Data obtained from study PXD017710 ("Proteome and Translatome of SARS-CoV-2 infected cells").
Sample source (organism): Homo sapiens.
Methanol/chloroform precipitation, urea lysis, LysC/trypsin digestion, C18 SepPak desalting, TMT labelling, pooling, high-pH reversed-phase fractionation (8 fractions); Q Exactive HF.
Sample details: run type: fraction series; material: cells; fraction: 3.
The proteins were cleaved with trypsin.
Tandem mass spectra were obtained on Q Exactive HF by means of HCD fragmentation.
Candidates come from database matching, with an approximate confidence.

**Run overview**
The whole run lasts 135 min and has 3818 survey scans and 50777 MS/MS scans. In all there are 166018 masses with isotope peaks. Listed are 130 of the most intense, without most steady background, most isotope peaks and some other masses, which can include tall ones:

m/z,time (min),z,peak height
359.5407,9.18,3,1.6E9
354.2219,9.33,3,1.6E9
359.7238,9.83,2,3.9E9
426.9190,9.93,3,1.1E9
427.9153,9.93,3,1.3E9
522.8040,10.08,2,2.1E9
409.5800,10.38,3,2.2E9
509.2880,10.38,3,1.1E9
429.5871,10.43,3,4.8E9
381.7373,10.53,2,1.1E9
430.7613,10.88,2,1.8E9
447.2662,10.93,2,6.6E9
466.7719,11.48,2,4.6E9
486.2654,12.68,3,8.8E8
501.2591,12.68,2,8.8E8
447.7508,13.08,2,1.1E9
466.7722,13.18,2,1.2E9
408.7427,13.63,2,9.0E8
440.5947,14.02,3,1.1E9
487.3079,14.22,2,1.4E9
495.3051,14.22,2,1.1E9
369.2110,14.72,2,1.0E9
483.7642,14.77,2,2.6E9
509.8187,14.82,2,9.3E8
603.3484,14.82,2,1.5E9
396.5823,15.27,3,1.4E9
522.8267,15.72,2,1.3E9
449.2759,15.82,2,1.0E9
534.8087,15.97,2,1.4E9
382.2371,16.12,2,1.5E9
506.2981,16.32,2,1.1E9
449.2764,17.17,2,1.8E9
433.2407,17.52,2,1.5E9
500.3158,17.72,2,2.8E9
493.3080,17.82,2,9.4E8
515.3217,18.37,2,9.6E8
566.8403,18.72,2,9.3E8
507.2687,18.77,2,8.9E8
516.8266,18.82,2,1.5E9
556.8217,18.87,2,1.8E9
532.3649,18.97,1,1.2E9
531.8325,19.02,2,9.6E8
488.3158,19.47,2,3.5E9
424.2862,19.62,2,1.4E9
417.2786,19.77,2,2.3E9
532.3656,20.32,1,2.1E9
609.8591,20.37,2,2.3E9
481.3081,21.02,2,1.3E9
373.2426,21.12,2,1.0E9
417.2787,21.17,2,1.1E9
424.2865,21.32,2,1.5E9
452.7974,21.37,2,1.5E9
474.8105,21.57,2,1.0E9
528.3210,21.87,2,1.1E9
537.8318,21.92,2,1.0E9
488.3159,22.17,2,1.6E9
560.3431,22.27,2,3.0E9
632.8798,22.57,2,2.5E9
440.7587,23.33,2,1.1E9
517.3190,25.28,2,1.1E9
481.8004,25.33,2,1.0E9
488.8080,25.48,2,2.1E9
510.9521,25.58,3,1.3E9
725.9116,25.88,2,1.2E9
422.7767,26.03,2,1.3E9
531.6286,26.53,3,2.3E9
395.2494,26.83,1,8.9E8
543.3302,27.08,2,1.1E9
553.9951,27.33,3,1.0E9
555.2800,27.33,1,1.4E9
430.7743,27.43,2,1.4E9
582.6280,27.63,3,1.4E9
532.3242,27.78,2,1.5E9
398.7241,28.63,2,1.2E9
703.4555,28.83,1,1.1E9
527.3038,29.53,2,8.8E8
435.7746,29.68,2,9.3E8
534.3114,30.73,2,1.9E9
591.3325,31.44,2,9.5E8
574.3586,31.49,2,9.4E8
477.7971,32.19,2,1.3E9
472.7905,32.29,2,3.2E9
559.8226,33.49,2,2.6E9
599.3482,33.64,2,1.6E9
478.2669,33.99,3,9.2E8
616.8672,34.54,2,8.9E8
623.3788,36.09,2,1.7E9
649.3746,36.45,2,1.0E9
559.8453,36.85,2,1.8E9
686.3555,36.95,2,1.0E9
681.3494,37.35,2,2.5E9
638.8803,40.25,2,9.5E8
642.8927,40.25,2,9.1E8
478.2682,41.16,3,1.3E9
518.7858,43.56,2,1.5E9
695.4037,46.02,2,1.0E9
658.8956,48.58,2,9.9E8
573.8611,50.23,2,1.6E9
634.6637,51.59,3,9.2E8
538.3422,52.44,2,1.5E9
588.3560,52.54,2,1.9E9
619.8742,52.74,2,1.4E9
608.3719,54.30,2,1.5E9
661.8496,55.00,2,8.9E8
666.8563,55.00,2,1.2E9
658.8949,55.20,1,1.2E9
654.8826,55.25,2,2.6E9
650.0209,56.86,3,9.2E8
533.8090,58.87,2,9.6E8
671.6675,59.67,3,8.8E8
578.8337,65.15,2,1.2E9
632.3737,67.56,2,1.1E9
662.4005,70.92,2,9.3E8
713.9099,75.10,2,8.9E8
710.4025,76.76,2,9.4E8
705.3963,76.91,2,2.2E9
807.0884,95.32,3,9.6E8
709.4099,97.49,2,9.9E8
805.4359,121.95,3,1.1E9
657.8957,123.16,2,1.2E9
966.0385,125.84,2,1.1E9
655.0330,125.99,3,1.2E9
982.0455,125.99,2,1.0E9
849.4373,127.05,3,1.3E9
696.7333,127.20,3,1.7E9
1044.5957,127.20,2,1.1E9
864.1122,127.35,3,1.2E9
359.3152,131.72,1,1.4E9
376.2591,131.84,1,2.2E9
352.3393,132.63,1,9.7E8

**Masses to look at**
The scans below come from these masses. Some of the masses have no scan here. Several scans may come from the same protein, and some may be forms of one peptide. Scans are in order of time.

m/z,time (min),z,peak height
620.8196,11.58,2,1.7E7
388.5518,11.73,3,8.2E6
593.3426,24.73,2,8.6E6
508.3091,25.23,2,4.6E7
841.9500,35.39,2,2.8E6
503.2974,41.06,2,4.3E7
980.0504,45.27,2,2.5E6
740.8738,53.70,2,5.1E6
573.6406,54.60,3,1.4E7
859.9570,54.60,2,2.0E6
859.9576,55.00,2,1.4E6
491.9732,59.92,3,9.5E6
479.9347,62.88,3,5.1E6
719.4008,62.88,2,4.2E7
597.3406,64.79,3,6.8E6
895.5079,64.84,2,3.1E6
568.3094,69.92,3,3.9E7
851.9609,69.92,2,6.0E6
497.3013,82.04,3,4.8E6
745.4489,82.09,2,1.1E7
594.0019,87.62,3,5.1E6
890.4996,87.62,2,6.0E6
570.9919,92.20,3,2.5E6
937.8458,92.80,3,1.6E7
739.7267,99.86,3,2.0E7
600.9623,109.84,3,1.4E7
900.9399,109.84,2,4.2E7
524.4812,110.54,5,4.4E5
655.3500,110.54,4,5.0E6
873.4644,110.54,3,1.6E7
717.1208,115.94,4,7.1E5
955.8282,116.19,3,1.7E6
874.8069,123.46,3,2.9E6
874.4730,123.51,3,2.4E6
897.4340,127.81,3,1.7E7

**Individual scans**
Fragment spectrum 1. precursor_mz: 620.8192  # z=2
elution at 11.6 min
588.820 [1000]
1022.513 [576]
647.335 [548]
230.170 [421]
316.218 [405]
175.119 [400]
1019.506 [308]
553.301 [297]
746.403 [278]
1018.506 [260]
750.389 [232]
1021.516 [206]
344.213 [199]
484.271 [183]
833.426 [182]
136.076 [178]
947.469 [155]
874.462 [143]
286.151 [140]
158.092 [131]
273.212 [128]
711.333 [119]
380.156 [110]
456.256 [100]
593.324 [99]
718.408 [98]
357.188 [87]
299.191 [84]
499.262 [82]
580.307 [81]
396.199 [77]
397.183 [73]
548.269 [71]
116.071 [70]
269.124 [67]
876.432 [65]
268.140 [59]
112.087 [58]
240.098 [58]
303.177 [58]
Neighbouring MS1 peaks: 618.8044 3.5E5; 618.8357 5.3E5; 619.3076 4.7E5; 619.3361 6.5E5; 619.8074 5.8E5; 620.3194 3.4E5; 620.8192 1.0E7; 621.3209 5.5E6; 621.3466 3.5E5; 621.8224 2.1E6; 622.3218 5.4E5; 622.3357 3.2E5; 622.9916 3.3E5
Peak identities: immonium R-NH3 (112.09), immonium Y (136.08), y1-NH3 (158.09), y1 (175.12), tag ion (230.17), y2-NH3 (286.15), y2 (303.18), a1 (316.22), b1 (344.21), b3-CH4SO (484.27), b3 (548.27), p-CH4SO(2+) (588.82), b4-CH4SO (647.34), b4 (711.33), b5-CH4SO (746.40), y6 (750.39), y7-CH4SO (833.43), b6-CH4SO (874.46)
Likeliest peptide: (tmt)-NM(ox)GYVQQR, probability 99%
From: Mitotic checkpoint protein BUB3 (BUB3, O43684)

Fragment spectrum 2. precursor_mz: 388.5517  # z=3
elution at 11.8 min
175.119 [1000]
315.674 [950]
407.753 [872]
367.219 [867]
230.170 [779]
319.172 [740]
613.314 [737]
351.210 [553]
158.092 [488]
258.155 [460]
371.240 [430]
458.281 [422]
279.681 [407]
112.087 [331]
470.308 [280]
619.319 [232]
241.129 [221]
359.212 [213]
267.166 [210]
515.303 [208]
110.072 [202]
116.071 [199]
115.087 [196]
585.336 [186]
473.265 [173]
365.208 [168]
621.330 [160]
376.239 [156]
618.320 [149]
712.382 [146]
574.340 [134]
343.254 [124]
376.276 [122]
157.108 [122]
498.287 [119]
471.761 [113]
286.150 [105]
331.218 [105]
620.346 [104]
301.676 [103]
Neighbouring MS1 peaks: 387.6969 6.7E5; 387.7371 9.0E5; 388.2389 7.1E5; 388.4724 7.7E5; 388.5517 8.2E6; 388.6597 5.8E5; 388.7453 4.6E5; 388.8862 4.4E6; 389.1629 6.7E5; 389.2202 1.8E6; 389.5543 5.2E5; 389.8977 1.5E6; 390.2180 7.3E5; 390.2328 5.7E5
Peak identities: immonium R-NH3 (112.09), y1-H2O (157.11), y1-NH3 (158.09), y1 (175.12), tag ion (230.17), y2-CH4SO (258.16), b3(2+) (315.67), a1 (331.22), b1 (359.21), b4(2+) (365.21), p-CH4SO(3+) (367.22), y3-CH4SO (371.24), y4-CH4SO (470.31), b2-NH3 (498.29), y5-CH4SO (585.34), b3-NH3 (613.31), b4-NH3 (712.38)
Likeliest peptide: (tmt)-ERDVIM(ox)R, probability 98%
From: Eukaryotic initiation factor 4A-II (EIF4A2, Q14240) (or a close relative)

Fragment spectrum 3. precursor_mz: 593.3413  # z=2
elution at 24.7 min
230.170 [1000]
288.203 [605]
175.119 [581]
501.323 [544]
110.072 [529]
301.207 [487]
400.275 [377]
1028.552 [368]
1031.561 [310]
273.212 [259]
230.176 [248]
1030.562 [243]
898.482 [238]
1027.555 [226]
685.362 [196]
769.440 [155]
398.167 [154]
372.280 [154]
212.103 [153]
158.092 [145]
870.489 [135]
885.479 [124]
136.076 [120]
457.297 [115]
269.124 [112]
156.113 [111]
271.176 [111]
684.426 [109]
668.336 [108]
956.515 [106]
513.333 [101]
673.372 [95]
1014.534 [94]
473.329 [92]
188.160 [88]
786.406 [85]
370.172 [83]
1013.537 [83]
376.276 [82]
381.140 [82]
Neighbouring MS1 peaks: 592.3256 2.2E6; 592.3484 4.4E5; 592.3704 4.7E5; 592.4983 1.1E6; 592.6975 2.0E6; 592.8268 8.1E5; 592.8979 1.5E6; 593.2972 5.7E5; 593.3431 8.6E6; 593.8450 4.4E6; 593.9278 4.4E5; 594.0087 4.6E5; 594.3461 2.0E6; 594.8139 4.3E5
Peak identities: y1-NH3 (158.09), y1 (175.12), int. PN (212.10), tag ion (230.17), int. PNG (269.12), y2-NH3 (271.18), a1 (273.21), y2 (288.20), b1 (301.21), int. TPNG (370.17), a2 (372.28), int. PNGE (398.17), b2 (400.28), a3 (473.33), b3 (501.32), y6-NH3 (668.34), y6 (685.36), b6 (769.44), y7 (786.41), a7 (870.49), y8 (885.48), b7 (898.48)
Likeliest peptide: (tmt)-AVTPNGEIR, probability 99%
From: Arf-GAP with Rho-GAP domain, ANK repeat and PH domain-containing protein 1 (ARAP1, Q96P48)

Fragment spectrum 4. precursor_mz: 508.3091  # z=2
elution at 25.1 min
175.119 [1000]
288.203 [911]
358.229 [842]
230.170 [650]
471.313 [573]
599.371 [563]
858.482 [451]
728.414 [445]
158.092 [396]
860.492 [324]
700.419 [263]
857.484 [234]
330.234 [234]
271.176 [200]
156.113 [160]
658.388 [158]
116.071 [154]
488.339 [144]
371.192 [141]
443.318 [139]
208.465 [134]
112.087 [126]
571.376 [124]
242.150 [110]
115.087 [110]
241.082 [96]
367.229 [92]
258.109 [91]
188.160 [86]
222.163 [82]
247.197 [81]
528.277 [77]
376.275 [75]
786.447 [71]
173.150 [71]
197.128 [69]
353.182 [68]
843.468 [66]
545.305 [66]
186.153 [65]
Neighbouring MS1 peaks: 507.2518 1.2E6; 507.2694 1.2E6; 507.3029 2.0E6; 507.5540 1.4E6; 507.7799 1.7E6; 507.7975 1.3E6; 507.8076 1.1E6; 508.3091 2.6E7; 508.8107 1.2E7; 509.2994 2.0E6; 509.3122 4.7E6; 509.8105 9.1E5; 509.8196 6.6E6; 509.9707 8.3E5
Peak identities: immonium R-NH3 (112.09), y1-NH3 (158.09), y1 (175.12), tag ion (230.17), int. LQ (242.15), int. QE (258.11), y2-NH3 (271.18), y2 (288.20), a2 (330.23), int. LQE-H2O (353.18), b2 (358.23), int. LQE (371.19), a3 (443.32), b3 (471.31), y4-NH3 (528.28), y4 (545.31), a4 (571.38), b4 (599.37), y5 (658.39), a5 (700.42), b5 (728.41)
Likeliest peptide: (tmt)-AGLQELR, probability 95%
From: Isoform 3 of Protein NDRG4 (NDRG4, Q9ULP0-3) (or a close relative)

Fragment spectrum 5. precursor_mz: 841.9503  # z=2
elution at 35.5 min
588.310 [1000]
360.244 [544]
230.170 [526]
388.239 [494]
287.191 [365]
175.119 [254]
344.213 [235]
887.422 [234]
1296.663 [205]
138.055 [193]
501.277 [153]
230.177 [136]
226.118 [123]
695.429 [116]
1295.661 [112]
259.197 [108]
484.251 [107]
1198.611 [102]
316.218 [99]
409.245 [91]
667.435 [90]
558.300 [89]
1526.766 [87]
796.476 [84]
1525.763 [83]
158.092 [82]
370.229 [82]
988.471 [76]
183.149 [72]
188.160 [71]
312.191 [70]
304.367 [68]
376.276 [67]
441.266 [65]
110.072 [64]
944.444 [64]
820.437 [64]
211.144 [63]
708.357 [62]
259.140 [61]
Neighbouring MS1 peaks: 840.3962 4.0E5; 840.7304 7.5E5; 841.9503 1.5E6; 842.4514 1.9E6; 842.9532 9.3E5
Peak identities: y1-NH3 (158.09), y1 (175.12), int. PL-CO (183.15), int. PL (211.14), int. PQ (226.12), tag ion (230.17), y2-NH3 (259.14), a1 (259.20), b1 (287.19), int. PLT (312.19), a2 (360.24), b2-H2O (370.23), b2 (388.24), int. TPPL (409.25), y4-NH3 (484.25), y4 (501.28), y5 (588.31), a5 (667.44), b5 (695.43), b6 (796.48), y8 (887.42), y9 (988.47), y11 (1198.61), y12 (1295.66)
Likeliest peptide: (tmt)-GTPPLTPSDSPQTR, probability 99%
From: Zinc finger CCHC domain-containing protein 8 (ZCCHC8, Q6NZY4)

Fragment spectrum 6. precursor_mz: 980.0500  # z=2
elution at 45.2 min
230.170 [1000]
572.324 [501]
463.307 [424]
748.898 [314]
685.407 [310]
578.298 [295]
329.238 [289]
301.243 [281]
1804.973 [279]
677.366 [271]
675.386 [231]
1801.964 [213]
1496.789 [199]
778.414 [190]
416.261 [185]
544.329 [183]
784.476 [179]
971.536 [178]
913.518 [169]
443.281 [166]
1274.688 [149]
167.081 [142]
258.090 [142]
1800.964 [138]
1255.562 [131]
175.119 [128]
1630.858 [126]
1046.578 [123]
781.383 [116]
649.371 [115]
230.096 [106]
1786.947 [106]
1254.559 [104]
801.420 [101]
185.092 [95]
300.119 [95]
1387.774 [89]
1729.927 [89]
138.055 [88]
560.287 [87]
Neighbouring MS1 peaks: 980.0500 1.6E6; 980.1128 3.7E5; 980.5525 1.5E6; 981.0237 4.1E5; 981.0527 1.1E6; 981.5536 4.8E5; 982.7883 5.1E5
Peak identities: tag ion (230.17), int. PDS (300.12), a1 (301.24), b1 (329.24), b2 (443.28), y2 (463.31), a3 (544.33), b3 (572.32), y4 (675.39), b4 (685.41), b11(2+) (748.90), b5 (784.48), b6 (913.52), p-NH3(2+) (971.54), y7 (1046.58), y9 (1274.69), y10 (1387.77), b11 (1496.79), y12 (1630.86)
Likeliest peptide: (tmt)-VNEIVETNRPDSK(tmt), probability 99%
From: 26S proteasome non-ATPase regulatory subunit 6 (PSMD6, Q15008)

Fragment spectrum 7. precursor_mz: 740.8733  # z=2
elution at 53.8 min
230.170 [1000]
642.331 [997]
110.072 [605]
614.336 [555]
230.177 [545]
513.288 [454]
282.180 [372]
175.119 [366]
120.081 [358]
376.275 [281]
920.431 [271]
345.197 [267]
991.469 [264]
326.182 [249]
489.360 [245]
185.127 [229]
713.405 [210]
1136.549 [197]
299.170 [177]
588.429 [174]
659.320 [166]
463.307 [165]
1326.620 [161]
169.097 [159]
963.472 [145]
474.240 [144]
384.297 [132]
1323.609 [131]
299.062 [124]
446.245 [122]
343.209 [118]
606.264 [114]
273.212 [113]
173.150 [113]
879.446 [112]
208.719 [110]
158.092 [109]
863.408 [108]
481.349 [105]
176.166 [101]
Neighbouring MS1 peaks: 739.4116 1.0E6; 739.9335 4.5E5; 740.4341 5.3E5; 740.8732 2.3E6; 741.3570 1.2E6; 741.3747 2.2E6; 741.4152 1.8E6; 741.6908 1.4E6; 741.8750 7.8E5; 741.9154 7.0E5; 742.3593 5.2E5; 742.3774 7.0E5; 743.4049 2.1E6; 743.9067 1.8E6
Peak identities: immonium F (120.08), y1-NH3 (158.09), y1 (175.12), tag ion (230.17), y3-NH3 (326.18), y3 (343.21), b1 (345.20), a2 (446.25), b2 (474.24), b4 (659.32), b6 (863.41), y9 (879.45), b7 (920.43), a8 (963.47), b8 (991.47), y11 (1136.55)
Likeliest peptide: (tmt)-DEQGFGGAFPAR, probability 99%
From: Mitochondrial outer membrane protein SLC25A46 (SLC25A46, Q96AG3)

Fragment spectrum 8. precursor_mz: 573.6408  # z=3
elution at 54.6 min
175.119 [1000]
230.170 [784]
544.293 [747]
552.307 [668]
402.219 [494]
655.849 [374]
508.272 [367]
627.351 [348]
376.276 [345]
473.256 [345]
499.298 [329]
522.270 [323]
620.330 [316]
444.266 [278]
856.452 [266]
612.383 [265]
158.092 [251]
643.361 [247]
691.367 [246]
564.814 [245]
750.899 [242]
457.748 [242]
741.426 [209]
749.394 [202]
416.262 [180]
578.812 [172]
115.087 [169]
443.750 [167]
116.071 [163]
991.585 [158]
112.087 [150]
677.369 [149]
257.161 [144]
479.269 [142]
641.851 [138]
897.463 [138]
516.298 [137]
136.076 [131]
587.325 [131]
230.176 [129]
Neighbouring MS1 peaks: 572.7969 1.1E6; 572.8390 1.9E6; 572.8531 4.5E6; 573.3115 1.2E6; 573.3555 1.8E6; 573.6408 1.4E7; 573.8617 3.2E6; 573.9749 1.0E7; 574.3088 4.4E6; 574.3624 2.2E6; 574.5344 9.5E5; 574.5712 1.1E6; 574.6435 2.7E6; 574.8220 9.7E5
Peak identities: immonium R-NH3 (112.09), y1-NH3 (158.09), y1 (175.12), tag ion (230.17), y2-NH3 (257.16), b2 (402.22), y4 (416.26), b7(2+) (457.75), b3 (473.26), y5-CH4SO (499.30), a4 (516.30), b8(2+) (522.27), b4 (544.29), p-CH4SO(3+) (552.31), b9(2+) (578.81), y6-CH4SO (612.38), b5 (643.36), y7-CH4SO (741.43), y8-CH4SO (856.45), b7-NH3 (897.46)
Likeliest peptide: (tmt)-GDAAVRDELM(ox)AAVR, probability 99%
From: 26S proteasome non-ATPase regulatory subunit 6 (PSMD6, Q15008)

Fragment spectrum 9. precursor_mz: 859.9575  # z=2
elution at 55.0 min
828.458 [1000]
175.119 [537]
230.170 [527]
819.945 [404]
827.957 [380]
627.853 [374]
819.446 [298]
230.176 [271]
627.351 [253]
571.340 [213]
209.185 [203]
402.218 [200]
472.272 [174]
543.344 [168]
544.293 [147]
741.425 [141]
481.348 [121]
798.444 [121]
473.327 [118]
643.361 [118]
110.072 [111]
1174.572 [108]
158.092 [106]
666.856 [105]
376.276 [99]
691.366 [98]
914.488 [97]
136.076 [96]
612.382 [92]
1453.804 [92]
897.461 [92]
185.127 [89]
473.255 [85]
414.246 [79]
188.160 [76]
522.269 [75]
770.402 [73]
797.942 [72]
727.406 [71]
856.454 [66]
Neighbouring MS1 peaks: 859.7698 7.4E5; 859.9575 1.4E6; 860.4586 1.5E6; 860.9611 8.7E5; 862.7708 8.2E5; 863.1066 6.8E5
The same neutral mass as scan 8, at another charge and at about the same time. The peaks in common include that scan's b2, b3, b4, b5, b8(2+) and y1.
Peak identities: y1-NH3 (158.09), y1 (175.12), tag ion (230.17), b2 (402.22), b3 (473.26), b8(2+) (522.27), b4 (544.29), y6-CH4SO (612.38), b5 (643.36), y7-CH4SO (741.43), p-CH4SO(2+) (827.96), y8-CH4SO (856.45), b7-NH3 (897.46), b7 (914.49)
Likeliest peptide: (tmt)-GDAAVRDELM(ox)AAVR, probability 99%
From: 26S proteasome non-ATPase regulatory subunit 6 (PSMD6, Q15008)

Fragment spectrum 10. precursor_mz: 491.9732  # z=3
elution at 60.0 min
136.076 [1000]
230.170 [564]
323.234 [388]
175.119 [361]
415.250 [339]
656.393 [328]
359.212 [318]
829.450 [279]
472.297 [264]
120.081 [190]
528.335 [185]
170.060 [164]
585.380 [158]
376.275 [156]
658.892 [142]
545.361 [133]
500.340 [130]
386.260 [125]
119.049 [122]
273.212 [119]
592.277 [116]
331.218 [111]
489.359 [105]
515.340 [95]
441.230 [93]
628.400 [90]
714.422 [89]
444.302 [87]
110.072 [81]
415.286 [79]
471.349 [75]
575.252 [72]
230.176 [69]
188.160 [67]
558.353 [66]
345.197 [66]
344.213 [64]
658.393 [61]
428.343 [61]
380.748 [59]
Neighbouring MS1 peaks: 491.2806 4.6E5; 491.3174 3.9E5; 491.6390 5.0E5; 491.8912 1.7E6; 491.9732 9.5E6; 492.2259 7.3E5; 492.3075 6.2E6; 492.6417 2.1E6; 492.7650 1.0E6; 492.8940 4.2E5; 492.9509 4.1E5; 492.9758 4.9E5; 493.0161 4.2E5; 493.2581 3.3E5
Peak identities: y1 (175.12), tag ion (230.17), y3(2+) (323.23), a1 (331.22), b1 (359.21), y4(2+) (380.75), a2 (444.30), b2 (472.30), y7(2+) (558.35), b3 (585.38), b4 (714.42), b5 (829.45)
Likeliest peptide: (tmt)-EIIEDIK(tmt)R, probability 99%
From: Phospholipid-transporting ATPase IA (ATP8A1, Q9Y2Q0)

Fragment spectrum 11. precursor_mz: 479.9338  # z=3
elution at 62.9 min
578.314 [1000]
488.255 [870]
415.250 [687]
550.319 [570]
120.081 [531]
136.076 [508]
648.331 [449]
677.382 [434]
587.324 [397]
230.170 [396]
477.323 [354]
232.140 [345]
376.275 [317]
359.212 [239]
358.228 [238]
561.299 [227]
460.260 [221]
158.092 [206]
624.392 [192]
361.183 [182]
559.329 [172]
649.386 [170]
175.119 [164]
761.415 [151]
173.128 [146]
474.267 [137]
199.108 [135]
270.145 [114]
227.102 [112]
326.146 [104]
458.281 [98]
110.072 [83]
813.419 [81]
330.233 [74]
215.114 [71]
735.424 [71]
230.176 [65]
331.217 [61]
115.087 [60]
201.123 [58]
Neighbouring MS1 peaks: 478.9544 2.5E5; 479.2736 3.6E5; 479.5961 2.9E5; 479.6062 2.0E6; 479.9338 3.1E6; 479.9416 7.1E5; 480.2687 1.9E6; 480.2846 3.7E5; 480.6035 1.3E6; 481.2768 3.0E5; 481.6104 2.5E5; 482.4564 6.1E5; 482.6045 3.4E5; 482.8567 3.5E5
Peak identities: immonium Y (136.08), y1-NH3 (158.09), int. LS-CO (173.13), y1 (175.12), int. LS (201.12), y2-NH3 (215.11), tag ion (230.17), y2 (232.14), a1 (330.23), b1 (358.23), y3 (361.18), b2 (415.25), y4 (474.27), a3 (550.32), y5 (561.30), b3 (578.31), y6 (648.33), a4 (649.39), b4 (677.38), y7 (761.42)
Likeliest peptide: (tmt)-QGYVLSSIEGR, probability 99%
From: Mitotic checkpoint protein BUB3 (BUB3, O43684)

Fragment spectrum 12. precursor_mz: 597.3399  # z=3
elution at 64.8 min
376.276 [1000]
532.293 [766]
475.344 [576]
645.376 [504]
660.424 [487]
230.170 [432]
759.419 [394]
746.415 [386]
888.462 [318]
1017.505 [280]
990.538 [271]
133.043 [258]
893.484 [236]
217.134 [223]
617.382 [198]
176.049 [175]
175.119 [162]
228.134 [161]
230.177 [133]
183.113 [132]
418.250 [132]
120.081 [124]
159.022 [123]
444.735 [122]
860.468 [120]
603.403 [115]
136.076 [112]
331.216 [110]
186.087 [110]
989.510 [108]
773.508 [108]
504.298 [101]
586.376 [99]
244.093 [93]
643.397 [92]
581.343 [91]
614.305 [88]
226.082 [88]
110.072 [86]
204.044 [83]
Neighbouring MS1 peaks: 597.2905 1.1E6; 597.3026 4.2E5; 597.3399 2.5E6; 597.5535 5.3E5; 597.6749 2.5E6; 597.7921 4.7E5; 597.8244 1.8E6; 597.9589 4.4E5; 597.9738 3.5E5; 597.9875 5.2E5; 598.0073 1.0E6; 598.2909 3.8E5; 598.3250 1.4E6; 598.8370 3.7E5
Peak identities: int. GQ (186.09), int. NE-H2O (226.08), int. NL (228.13), tag ion (230.17), int. NE (244.09), b1 (331.22), y1 (376.28), b2 (418.25), y2 (475.34), a3 (504.30), b3 (532.29), y3-NH3 (586.38), y3 (603.40), a4 (617.38), y4-NH3 (643.40), b4 (645.38), y4 (660.42), b5 (759.42), y5 (773.51), a6 (860.47), b6 (888.46), a7 (989.51), b7 (1017.51)
Likeliest peptide: (tmt)-TSNLNEELGQVK(tmt), probability 99%
From: Phospholipid-transporting ATPase IA (ATP8A1, Q9Y2Q0) (or a close relative)

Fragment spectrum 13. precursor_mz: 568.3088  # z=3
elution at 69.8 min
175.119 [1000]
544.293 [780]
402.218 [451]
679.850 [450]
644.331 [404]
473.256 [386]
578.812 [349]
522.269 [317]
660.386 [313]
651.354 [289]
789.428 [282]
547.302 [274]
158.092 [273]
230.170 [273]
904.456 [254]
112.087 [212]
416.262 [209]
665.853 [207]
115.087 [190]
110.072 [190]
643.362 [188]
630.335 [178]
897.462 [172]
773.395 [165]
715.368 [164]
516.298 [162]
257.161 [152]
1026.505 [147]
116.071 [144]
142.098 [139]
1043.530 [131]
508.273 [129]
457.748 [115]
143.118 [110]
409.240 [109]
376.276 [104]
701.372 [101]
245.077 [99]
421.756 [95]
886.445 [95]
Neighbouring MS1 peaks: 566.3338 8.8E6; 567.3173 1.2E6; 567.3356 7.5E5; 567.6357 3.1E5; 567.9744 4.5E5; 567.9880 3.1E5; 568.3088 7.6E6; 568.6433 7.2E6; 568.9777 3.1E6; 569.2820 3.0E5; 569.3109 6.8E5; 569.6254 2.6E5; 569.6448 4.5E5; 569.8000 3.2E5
Compared with scan 9, the neutral mass is about 16.00 Da lighter. The peaks in common include scan 9's b2, b3, b4, b5, b8(2+) and y1.
Peak identities: immonium R-NH3 (112.09), y1-NH3 (158.09), y1 (175.12), tag ion (230.17), int. DE (245.08), y2-NH3 (257.16), b2 (402.22), y4 (416.26), b7(2+) (457.75), b3 (473.26), a4 (516.30), b8(2+) (522.27), b4 (544.29), y5 (547.30), b9(2+) (578.81), b5 (643.36), b10(2+) (644.33), y12(2+) (651.35), y6 (660.39), b11(2+) (679.85), b12(2+) (715.37), y7 (789.43), y8-H2O (886.45), b7-NH3 (897.46), y8 (904.46), b8-NH3 (1026.51), b8 (1043.53)
Likeliest peptide: (tmt)-GDAAVRDELMAAVR, probability 99%
From: 26S proteasome non-ATPase regulatory subunit 6 (PSMD6, Q15008)

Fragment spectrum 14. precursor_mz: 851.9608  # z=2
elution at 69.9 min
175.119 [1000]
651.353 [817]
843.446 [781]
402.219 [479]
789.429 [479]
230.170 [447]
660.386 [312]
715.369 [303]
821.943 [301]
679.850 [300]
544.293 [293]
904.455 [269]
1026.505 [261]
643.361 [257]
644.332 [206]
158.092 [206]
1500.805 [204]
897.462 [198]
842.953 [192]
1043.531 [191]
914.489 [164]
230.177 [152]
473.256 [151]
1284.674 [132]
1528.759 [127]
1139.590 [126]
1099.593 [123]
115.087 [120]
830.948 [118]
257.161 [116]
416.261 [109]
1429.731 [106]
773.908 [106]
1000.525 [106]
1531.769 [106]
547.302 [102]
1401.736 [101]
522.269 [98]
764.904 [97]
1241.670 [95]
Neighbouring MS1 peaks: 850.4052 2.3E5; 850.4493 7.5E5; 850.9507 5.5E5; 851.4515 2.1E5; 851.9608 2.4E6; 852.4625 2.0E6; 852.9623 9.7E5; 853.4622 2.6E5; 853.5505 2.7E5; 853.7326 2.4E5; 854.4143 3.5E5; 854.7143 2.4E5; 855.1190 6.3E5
Same neutral mass as scan 13, in a different charge state and at about the same time. Recurring here: that scan's b12(2+), y1, y4, y5, y6, y7, y8 and y12(2+).
Peak identities: y1-NH3 (158.09), y1 (175.12), tag ion (230.17), y2-NH3 (257.16), b2 (402.22), y4 (416.26), b3 (473.26), b8(2+) (522.27), b4 (544.29), y5 (547.30), b5 (643.36), b10(2+) (644.33), y12(2+) (651.35), y6 (660.39), b11(2+) (679.85), b12(2+) (715.37), b13(2+) (764.90), y7 (789.43), p-H2O(2+) (842.95), p-NH3(2+) (843.45), b7-NH3 (897.46), y8 (904.46), b7 (914.49), b8-NH3 (1026.51), b8 (1043.53), b9-NH3 (1139.59), y12-NH3 (1284.67), a12 (1401.74), b12 (1429.73)
Likeliest peptide: (tmt)-GDAAVRDELMAAVR, probability 99%
From: 26S proteasome non-ATPase regulatory subunit 6 (PSMD6, Q15008)

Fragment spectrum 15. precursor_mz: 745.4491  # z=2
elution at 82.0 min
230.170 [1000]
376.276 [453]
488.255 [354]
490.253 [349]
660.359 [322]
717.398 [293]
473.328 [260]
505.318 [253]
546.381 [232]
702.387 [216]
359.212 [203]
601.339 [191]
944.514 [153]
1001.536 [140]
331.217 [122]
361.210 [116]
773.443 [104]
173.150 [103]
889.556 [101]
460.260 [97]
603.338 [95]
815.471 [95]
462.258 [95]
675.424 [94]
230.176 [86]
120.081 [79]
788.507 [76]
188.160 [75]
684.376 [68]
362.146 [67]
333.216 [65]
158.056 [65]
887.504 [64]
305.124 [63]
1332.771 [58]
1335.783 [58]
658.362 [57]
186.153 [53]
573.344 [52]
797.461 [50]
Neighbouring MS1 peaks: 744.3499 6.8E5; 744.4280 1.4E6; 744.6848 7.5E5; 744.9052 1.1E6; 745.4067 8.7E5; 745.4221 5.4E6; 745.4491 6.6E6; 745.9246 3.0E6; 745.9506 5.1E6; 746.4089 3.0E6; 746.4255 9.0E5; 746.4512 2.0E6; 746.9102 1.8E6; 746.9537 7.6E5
Peak identities: tag ion (230.17), a1 (331.22), b1 (359.21), y1 (376.28), a2 (460.26), b2 (488.26), y3 (546.38), a3 (573.34), b3 (601.34), y4 (675.42), b4-H2O (684.38), b4 (702.39), y5 (788.51), b5-H2O (797.46), b5 (815.47), y6 (889.56), b6 (944.51), b7 (1001.54)
Likeliest peptide: (tmt)-EELTLEGIK(tmt), probability 99%
From: Eukaryotic initiation factor 4A-II (EIF4A2, Q14240)

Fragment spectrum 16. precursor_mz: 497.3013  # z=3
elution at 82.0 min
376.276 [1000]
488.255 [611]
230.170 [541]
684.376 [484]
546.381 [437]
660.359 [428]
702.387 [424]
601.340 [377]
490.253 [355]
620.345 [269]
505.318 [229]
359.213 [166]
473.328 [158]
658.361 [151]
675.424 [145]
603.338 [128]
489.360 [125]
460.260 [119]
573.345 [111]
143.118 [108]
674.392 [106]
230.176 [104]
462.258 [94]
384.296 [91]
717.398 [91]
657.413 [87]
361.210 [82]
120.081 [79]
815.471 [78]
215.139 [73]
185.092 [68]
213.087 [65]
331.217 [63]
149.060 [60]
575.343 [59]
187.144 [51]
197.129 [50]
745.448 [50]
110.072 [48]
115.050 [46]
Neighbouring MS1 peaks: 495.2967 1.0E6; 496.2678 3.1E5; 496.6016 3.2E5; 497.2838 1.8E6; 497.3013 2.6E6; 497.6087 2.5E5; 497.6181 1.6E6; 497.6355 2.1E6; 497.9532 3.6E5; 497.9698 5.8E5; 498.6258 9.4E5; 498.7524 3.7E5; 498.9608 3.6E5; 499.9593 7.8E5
Same neutral mass as scan 15, in a different charge state and at about the same time. Shared peaks include that scan's b1, b2, b3, b4, b5, y1, y3 and y4.
Peak identities: int. LT-CO (187.14), int. LT-H2O (197.13), int. LT (215.14), tag ion (230.17), a1 (331.22), b1 (359.21), y1 (376.28), a2 (460.26), b2 (488.26), y2 (489.36), y3 (546.38), a3 (573.35), b3 (601.34), y4-H2O (657.41), a4 (674.39), y4 (675.42), b4-H2O (684.38), b4 (702.39), p(2+) (745.45), b5 (815.47)
Likeliest peptide: (tmt)-EELTLEGIK(tmt), probability 99%
From: Eukaryotic initiation factor 4A-II (EIF4A2, Q14240)

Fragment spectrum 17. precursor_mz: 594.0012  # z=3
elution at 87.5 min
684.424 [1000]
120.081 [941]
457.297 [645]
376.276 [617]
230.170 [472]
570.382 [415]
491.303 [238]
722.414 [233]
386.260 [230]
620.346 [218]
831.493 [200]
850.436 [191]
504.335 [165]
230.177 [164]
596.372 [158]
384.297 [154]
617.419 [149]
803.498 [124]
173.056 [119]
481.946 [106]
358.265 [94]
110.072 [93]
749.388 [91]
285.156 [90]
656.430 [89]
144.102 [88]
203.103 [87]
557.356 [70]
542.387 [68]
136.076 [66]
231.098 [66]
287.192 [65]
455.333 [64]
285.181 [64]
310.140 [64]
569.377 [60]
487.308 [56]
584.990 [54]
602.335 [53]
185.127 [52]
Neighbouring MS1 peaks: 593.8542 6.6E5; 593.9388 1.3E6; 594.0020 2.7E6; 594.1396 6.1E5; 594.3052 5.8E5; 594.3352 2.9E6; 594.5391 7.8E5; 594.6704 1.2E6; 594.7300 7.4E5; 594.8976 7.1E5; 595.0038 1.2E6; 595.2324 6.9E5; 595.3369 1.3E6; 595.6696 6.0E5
Peak identities: immonium F (120.08), int. AI (185.13), int. TE-CO (203.10), tag ion (230.17), int. TE (231.10), b1 (287.19), a2 (358.27), y1 (376.28), b2 (386.26), b3 (457.30), y2 (491.30), a4 (542.39), b4 (570.38), y3-H2O (602.34), y3 (620.35), a5 (656.43), b5 (684.42), y4 (749.39), a6 (803.50), b6 (831.49), y5 (850.44)
Likeliest peptide: (tmt)-GVAINFVTEEDK(tmt), probability 99%
From: Eukaryotic initiation factor 4A-II (EIF4A2, Q14240)

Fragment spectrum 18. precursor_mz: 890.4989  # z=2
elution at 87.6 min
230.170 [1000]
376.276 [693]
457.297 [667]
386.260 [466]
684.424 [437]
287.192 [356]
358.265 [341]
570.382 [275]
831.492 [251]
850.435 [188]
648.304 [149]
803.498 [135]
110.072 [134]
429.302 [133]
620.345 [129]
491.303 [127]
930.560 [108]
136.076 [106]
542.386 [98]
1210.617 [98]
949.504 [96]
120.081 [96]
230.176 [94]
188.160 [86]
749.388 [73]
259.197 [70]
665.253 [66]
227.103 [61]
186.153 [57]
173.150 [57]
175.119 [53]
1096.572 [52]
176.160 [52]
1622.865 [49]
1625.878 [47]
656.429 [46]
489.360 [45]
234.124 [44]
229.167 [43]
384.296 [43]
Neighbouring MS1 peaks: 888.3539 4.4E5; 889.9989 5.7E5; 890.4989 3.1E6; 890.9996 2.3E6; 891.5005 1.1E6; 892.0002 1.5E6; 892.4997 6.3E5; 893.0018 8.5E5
Same neutral mass as scan 17, in a different charge state and at about the same time. Recurring here: scan 17's b4, b5, b6, y1, y2, y3, y4 and y5.
Peak identities: immonium F (120.08), tag ion (230.17), a1 (259.20), b1 (287.19), a2 (358.27), y1 (376.28), b2 (386.26), a3 (429.30), b3 (457.30), y2 (491.30), a4 (542.39), b4 (570.38), y3 (620.35), a5 (656.43), b5 (684.42), y4 (749.39), a6 (803.50), b6 (831.49), y5 (850.44), b7 (930.56), y6 (949.50), y7 (1096.57), y8 (1210.62)
Likeliest peptide: (tmt)-GVAINFVTEEDK(tmt), probability 99%
From: Eukaryotic initiation factor 4A-II (EIF4A2, Q14240)

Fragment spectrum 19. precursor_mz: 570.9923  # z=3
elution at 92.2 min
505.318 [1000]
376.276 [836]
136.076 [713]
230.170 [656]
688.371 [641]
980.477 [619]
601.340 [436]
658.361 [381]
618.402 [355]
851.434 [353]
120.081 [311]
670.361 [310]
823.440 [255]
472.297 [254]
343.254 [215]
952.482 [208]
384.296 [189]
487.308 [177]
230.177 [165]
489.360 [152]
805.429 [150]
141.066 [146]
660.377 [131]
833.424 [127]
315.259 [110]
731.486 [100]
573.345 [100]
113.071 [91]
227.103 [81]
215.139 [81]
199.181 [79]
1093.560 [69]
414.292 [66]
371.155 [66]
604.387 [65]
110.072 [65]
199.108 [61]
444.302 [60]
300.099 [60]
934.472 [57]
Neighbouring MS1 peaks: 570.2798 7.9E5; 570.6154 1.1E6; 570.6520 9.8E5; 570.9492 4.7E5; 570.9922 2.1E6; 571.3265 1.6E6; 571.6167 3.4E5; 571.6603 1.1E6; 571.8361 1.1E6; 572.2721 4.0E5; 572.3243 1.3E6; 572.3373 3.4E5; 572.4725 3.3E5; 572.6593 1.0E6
Peak identities: immonium Y (136.08), tag ion (230.17), a1 (315.26), b1 (343.25), y1 (376.28), a2 (444.30), b2 (472.30), y2-H2O (487.31), y2 (505.32), a3 (573.35), b3 (601.34), y3 (618.40), a4 (660.38), b4-H2O (670.36), b4 (688.37), y4 (731.49), a5 (823.44), b5-H2O (833.42), b5 (851.43), a6 (952.48), b6 (980.48), b7 (1093.56)
Likeliest peptide: (tmt)-LEESYELIEK(tmt), probability 99%
From: Phospholipid-transporting ATPase IA (ATP8A1, Q9Y2Q0)

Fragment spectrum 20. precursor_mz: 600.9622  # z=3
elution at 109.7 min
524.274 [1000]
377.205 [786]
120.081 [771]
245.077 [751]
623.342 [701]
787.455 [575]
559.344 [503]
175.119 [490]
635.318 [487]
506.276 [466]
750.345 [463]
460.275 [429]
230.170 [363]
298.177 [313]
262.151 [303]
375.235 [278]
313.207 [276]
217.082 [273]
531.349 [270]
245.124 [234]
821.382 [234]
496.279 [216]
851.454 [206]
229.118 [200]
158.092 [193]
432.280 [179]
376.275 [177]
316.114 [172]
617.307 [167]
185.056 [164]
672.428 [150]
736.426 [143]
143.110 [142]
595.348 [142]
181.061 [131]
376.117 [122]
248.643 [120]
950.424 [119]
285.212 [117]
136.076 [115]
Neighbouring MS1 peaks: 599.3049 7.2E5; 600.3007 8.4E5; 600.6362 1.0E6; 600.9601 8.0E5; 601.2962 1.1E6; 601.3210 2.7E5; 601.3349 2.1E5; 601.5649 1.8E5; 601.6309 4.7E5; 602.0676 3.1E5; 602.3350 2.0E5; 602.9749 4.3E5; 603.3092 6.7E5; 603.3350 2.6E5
Peak identities: immonium F (120.08), y1-NH3 (158.09), y1 (175.12), int. DE-CO (217.08), int. LD (229.12), tag ion (230.17), int. DE (245.08), y2-NH3 (245.12), y2 (262.15), int. DEA (316.11), y3 (375.24), int. DEM (376.12), b1 (377.21), b2-CH4SO (460.28), a2 (496.28), y4 (506.28), b2 (524.27), b3-CH4SO (559.34), a3 (595.35), y5-H2O (617.31), b3 (623.34), y5 (635.32), b4-CH4SO (672.43), b4 (736.43), y6 (750.35), b5-CH4SO (787.46), y7 (821.38), b5 (851.45), y8 (950.42)
Likeliest peptide: (tmt)-M(ox)FVLDEADEMLSR, probability 99%
From: Eukaryotic initiation factor 4A-II (EIF4A2, Q14240) (or a close relative)

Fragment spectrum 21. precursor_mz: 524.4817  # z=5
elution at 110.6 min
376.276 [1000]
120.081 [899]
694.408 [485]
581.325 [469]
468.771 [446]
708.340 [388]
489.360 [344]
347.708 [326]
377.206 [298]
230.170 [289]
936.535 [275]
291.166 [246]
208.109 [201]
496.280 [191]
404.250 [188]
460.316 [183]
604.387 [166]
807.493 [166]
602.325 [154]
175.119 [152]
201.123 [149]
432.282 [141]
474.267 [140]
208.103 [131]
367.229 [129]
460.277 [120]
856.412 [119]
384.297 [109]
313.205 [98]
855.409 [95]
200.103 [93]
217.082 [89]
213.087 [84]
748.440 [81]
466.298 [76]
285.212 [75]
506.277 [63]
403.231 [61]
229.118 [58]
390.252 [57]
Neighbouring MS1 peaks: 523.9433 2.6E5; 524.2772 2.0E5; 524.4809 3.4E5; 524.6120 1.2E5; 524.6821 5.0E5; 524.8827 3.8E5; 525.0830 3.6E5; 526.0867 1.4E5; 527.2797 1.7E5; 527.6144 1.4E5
Peak identities: immonium F (120.08), int. AQ (200.10), int. DL-CO (201.12), int. TD (217.08), int. DL (229.12), tag ion (230.17), b3(2+) (291.17), b4(2+) (347.71), b1 (367.23), y1 (376.28), b5(2+) (404.25), b2 (466.30), b6(2+) (468.77), y2 (489.36), b3 (581.33), y3 (604.39), b4 (694.41), y5 (748.44), b5 (807.49), b6 (936.54)
Likeliest peptide: (tmt)-HVDLLEVAQETDGFSGSDLK(tmt), probability 99%
From: Outer mitochondrial transmembrane helix translocase (ATAD1, Q8NBU5)

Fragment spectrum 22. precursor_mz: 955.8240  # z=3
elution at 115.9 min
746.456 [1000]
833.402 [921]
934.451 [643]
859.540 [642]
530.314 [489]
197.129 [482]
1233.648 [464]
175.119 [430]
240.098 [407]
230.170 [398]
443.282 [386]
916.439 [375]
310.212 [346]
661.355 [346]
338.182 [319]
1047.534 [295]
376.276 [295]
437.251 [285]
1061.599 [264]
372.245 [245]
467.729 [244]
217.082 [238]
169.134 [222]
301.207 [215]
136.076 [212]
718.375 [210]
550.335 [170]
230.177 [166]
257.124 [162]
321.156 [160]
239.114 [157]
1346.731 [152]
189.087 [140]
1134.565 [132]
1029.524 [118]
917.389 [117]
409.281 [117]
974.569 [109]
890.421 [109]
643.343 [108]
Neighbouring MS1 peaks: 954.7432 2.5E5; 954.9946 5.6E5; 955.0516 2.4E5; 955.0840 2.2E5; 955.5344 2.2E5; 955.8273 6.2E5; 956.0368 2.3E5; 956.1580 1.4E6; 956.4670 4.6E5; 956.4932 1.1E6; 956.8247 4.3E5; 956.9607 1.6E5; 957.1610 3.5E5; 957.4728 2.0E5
Peak identities: immonium Y (136.08), int. PV-CO (169.13), y1 (175.12), int. DT-CO (189.09), int. PV (197.13), int. DT (217.08), tag ion (230.17), int. QQ (257.12), b1 (301.21), int. IPV (310.21), y2-NH3 (321.16), y2 (338.18), b2 (372.25), int. PVIV (409.28), y3 (437.25), b3 (443.28), b4 (530.31), y4 (550.34), b5-H2O (643.34), b5 (661.36), b6 (718.38), y6 (746.46), b7 (833.40), y7 (859.54), b8-H2O (916.44), b8 (934.45), y8 (974.57), b9-H2O (1029.52), b9 (1047.53), y9 (1061.60), b10 (1134.57), y11 (1233.65), y12 (1346.73)
Likeliest peptide: (tmt)-AAASMGDTLSEQQLGDSDIPVIVYR, probability 99%
From: Arf-GAP with Rho-GAP domain, ANK repeat and PH domain-containing protein 1 (ARAP1, Q96P48)

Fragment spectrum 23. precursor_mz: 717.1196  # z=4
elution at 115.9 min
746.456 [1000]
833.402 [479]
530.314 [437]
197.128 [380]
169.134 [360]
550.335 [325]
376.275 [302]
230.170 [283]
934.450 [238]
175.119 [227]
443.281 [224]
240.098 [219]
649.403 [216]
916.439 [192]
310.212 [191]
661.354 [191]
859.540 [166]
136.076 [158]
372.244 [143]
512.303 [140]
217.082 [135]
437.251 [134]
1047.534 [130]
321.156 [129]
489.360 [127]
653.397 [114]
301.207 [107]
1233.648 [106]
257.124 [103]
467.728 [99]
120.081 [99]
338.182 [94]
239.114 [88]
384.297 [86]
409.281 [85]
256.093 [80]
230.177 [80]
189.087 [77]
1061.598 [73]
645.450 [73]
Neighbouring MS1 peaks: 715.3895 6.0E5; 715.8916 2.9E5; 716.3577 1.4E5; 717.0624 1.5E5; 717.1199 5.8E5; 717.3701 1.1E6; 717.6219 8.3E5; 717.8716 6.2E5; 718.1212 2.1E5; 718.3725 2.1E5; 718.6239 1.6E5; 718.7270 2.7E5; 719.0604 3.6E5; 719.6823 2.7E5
The same neutral mass as scan 22, in a different charge state and at about the same time. The peaks in common include scan 22's y1, y2, y3, y4, y6, y7, y9 and y11.
Peak identities: immonium Y (136.08), int. PV-CO (169.13), y1 (175.12), int. DT-CO (189.09), int. PV (197.13), int. DT (217.08), tag ion (230.17), int. QQ (257.12), b1 (301.21), int. IPV (310.21), y2-NH3 (321.16), y2 (338.18), b2 (372.24), int. PVIV (409.28), y3 (437.25), b3 (443.28), b4-H2O (512.30), b4 (530.31), y4 (550.34), y5 (649.40), b5 (661.35), y6 (746.46), b7 (833.40), y7 (859.54), b8-H2O (916.44), b8 (934.45), b9 (1047.53), y9 (1061.60), y11 (1233.65)
Likeliest peptide: (tmt)-AAASMGDTLSEQQLGDSDIPVIVYR, probability 99%
From: Arf-GAP with Rho-GAP domain, ANK repeat and PH domain-containing protein 1 (ARAP1, Q96P48)

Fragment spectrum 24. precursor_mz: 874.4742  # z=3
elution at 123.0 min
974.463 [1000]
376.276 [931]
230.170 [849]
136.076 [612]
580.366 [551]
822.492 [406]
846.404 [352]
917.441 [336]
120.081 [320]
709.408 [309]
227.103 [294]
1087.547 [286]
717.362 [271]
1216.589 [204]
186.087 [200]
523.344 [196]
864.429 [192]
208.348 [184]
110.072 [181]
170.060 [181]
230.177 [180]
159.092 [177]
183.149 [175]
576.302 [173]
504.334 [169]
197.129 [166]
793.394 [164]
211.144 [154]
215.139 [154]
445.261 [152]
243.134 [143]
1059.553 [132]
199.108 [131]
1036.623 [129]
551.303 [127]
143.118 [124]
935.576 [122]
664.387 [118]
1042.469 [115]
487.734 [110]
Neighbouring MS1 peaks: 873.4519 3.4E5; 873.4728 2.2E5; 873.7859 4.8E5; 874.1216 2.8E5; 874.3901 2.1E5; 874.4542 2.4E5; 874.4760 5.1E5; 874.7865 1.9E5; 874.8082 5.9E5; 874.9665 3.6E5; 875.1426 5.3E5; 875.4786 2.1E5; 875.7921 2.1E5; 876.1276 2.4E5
Peak identities: immonium F (120.08), int. GQ (186.09), int. LT-H2O (197.13), int. LT (215.14), tag ion (230.17), int. IE (243.13), y1 (376.28), y2 (523.34), y3 (580.37), y4 (709.41), b4 (717.36), y5 (822.49), b5 (846.40), b6 (917.44), y6 (935.58), b7 (974.46), y7 (1036.62), a8 (1059.55), b8 (1087.55), b9 (1216.59)
Likeliest peptide: (tmt)-ETQEEAGIEAGQLTIIEGFK(tmt), probability 99%
From: Bis(5'-nucleosyl)-tetraphosphatase [asymmetrical] (NUDT2, P50583)

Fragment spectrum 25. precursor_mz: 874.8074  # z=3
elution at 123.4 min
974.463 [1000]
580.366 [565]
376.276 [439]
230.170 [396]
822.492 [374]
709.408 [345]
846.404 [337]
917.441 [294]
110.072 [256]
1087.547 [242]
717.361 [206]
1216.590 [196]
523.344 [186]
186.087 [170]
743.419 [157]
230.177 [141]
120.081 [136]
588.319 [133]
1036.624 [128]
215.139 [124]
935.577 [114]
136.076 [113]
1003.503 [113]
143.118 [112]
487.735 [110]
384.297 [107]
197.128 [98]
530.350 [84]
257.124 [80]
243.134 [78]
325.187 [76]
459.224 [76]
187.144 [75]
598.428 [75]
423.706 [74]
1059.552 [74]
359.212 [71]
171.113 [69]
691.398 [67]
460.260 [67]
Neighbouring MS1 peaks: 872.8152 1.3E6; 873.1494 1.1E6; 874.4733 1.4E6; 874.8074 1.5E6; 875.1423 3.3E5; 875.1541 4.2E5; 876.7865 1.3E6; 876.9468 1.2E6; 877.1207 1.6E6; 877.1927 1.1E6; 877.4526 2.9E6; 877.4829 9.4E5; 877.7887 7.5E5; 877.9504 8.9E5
Peak identities: immonium F (120.08), int. GI-CO (143.12), int. GI (171.11), int. GQ (186.09), int. LT-CO (187.14), int. LT-H2O (197.13), int. LT (215.14), tag ion (230.17), int. IE (243.13), int. AGQ (257.12), b1 (359.21), y1 (376.28), b2 (460.26), y2 (523.34), y3 (580.37), b3 (588.32), y4-H2O (691.40), y4 (709.41), b4 (717.36), y5 (822.49), b5 (846.40), b6 (917.44), y6 (935.58), b7 (974.46), y7 (1036.62), a8 (1059.55), b8 (1087.55), b9 (1216.59)
Likeliest peptide: (tmt)-ETQEEAGIEAGQLTIIEGFK(tmt) at M+1, probability 98%
From: Bis(5'-nucleosyl)-tetraphosphatase [asymmetrical] (NUDT2, P50583)

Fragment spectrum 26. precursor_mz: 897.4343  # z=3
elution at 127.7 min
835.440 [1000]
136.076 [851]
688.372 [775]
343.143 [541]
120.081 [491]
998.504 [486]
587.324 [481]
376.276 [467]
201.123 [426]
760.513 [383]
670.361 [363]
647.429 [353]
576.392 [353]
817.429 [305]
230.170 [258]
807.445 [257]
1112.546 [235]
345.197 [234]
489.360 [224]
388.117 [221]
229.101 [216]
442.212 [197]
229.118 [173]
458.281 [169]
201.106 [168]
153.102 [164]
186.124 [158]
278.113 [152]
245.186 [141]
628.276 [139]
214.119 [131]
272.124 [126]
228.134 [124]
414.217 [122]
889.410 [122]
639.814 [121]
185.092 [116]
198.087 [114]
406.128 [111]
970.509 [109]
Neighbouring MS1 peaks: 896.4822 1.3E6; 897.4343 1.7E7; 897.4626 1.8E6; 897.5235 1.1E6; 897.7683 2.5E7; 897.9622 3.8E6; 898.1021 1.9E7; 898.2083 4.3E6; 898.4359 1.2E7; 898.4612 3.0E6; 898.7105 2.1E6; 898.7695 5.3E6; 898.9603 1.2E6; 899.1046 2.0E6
Peak identities: immonium F (120.08), immonium Y (136.08), int. NV-CO (186.12), int. PM-CO (201.11), int. TV (201.12), int. NV (214.12), int. PM (229.10), int. VE (229.12), tag ion (230.17), y2 (245.19), int. YN (278.11), int. PMN (343.14), b1 (345.20), int. EEM(ox)-H2O (388.12), int. EEM(ox) (406.13), int. PMNV (442.21), b2 (458.28), b3 (587.32), int. PMNVAD (628.28), b4-H2O (670.36), b4 (688.37), a5 (807.45), b5-H2O (817.43), b5 (835.44), a6 (970.51), b6 (998.50), b7 (1112.55)
Likeliest peptide: (tmt)-DIETFYNTTVEEM(ox)PMNVADLI, probability 50%; (tmt)-DIETFYNTTVEEMPM(ox)NVADLI, probability 35%
Too few site-determining ions to place the modification firmly.
From: Eukaryotic initiation factor 4A-II (EIF4A2, Q14240)

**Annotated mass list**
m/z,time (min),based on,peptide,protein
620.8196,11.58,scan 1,(tmt)-NM(ox)GYVQQR,BUB3
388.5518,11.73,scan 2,(tmt)-ERDVIM(ox)R,EIF4A2 (or a close relative)
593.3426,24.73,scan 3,(tmt)-AVTPNGEIR,ARAP1
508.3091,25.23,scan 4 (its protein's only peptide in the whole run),(tmt)-AGLQELR,NDRG4 (or a close relative) (rests on one peptide)
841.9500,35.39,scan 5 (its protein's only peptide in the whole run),(tmt)-GTPPLTPSDSPQTR,ZCCHC8 (rests on one peptide)
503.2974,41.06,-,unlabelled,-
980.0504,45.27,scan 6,(tmt)-VNEIVETNRPDSK(tmt),PSMD6
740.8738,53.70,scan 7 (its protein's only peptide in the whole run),(tmt)-DEQGFGGAFPAR,SLC25A46 (rests on one peptide)
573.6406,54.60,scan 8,(tmt)-GDAAVRDELM(ox)AAVR,PSMD6
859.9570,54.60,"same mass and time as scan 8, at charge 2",(tmt)-GDAAVRDELM(ox)AAVR,PSMD6
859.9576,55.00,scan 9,(tmt)-GDAAVRDELM(ox)AAVR,PSMD6
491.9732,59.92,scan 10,(tmt)-EIIEDIK(tmt)R,ATP8A1
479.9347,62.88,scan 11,(tmt)-QGYVLSSIEGR,BUB3
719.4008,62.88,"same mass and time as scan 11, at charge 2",(tmt)-QGYVLSSIEGR,BUB3
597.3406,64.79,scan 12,(tmt)-TSNLNEELGQVK(tmt),ATP8A1 (or a close relative)
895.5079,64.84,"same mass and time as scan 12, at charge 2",(tmt)-TSNLNEELGQVK(tmt),ATP8A1 (or a close relative)
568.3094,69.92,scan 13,(tmt)-GDAAVRDELMAAVR,PSMD6
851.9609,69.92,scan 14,(tmt)-GDAAVRDELMAAVR,PSMD6
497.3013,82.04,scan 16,(tmt)-EELTLEGIK(tmt),EIF4A2
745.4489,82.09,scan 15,(tmt)-EELTLEGIK(tmt),EIF4A2
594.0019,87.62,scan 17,(tmt)-GVAINFVTEEDK(tmt),EIF4A2
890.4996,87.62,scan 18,(tmt)-GVAINFVTEEDK(tmt),EIF4A2
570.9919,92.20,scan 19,(tmt)-LEESYELIEK(tmt),ATP8A1
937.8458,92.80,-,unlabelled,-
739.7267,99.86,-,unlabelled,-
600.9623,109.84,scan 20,(tmt)-M(ox)FVLDEADEMLSR,EIF4A2 (or a close relative)
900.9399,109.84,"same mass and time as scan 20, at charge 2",(tmt)-M(ox)FVLDEADEMLSR,EIF4A2 (or a close relative)
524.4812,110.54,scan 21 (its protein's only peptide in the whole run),(tmt)-HVDLLEVAQETDGFSGSDLK(tmt),ATAD1 (rests on one peptide)
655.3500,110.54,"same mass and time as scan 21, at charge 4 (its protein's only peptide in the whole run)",(tmt)-HVDLLEVAQETDGFSGSDLK(tmt),ATAD1 (rests on one peptide)
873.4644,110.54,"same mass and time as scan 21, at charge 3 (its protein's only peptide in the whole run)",(tmt)-HVDLLEVAQETDGFSGSDLK(tmt),ATAD1 (rests on one peptide)
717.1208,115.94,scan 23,(tmt)-AAASMGDTLSEQQLGDSDIPVIVYR,ARAP1
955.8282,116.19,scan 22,(tmt)-AAASMGDTLSEQQLGDSDIPVIVYR,ARAP1
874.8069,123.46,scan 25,(tmt)-ETQEEAGIEAGQLTIIEGFK(tmt) at M+1,NUDT2
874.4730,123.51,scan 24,(tmt)-ETQEEAGIEAGQLTIIEGFK(tmt),NUDT2
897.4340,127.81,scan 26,(tmt)-DIETFYNTTVEEM(ox)PMNVADLI (site uncertain),EIF4A2

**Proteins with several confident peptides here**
- Scans 1 and 11: 2 peptides of Mitotic checkpoint protein BUB3 (BUB3, O43684). These scans cover residues 166-173 and 192-202 of its 328 residues.
- Scans 2, 15, 16, 17, 18, 20 and 26: 5 peptides of Eukaryotic initiation factor 4A-II (EIF4A2, Q14240). These scans cover residues 179-191, 240-248, 311-317, 371-382 and 387-407 of its 407 residues. 2 of the peptides could also come from a close relative.
- Scans 3, 22 and 23: 2 peptides of Arf-GAP with Rho-GAP domain, ANK repeat and PH domain-containing protein 1 (ARAP1, Q96P48). These scans cover residues 789-797 and 952-976 of its 1450 residues.
- Scans 6, 8, 9, 13 and 14: 2 peptides of 26S proteasome non-ATPase regulatory subunit 6 (PSMD6, Q15008). These scans cover residues 33-46 and 350-362 of its 389 residues.
- Scans 10, 12 and 19: 3 peptides of Phospholipid-transporting ATPase IA (ATP8A1, Q9Y2Q0). These scans cover residues 116-123, 393-404 and 640-649 of its 1164 residues. 1 of the peptides could also come from a close relative.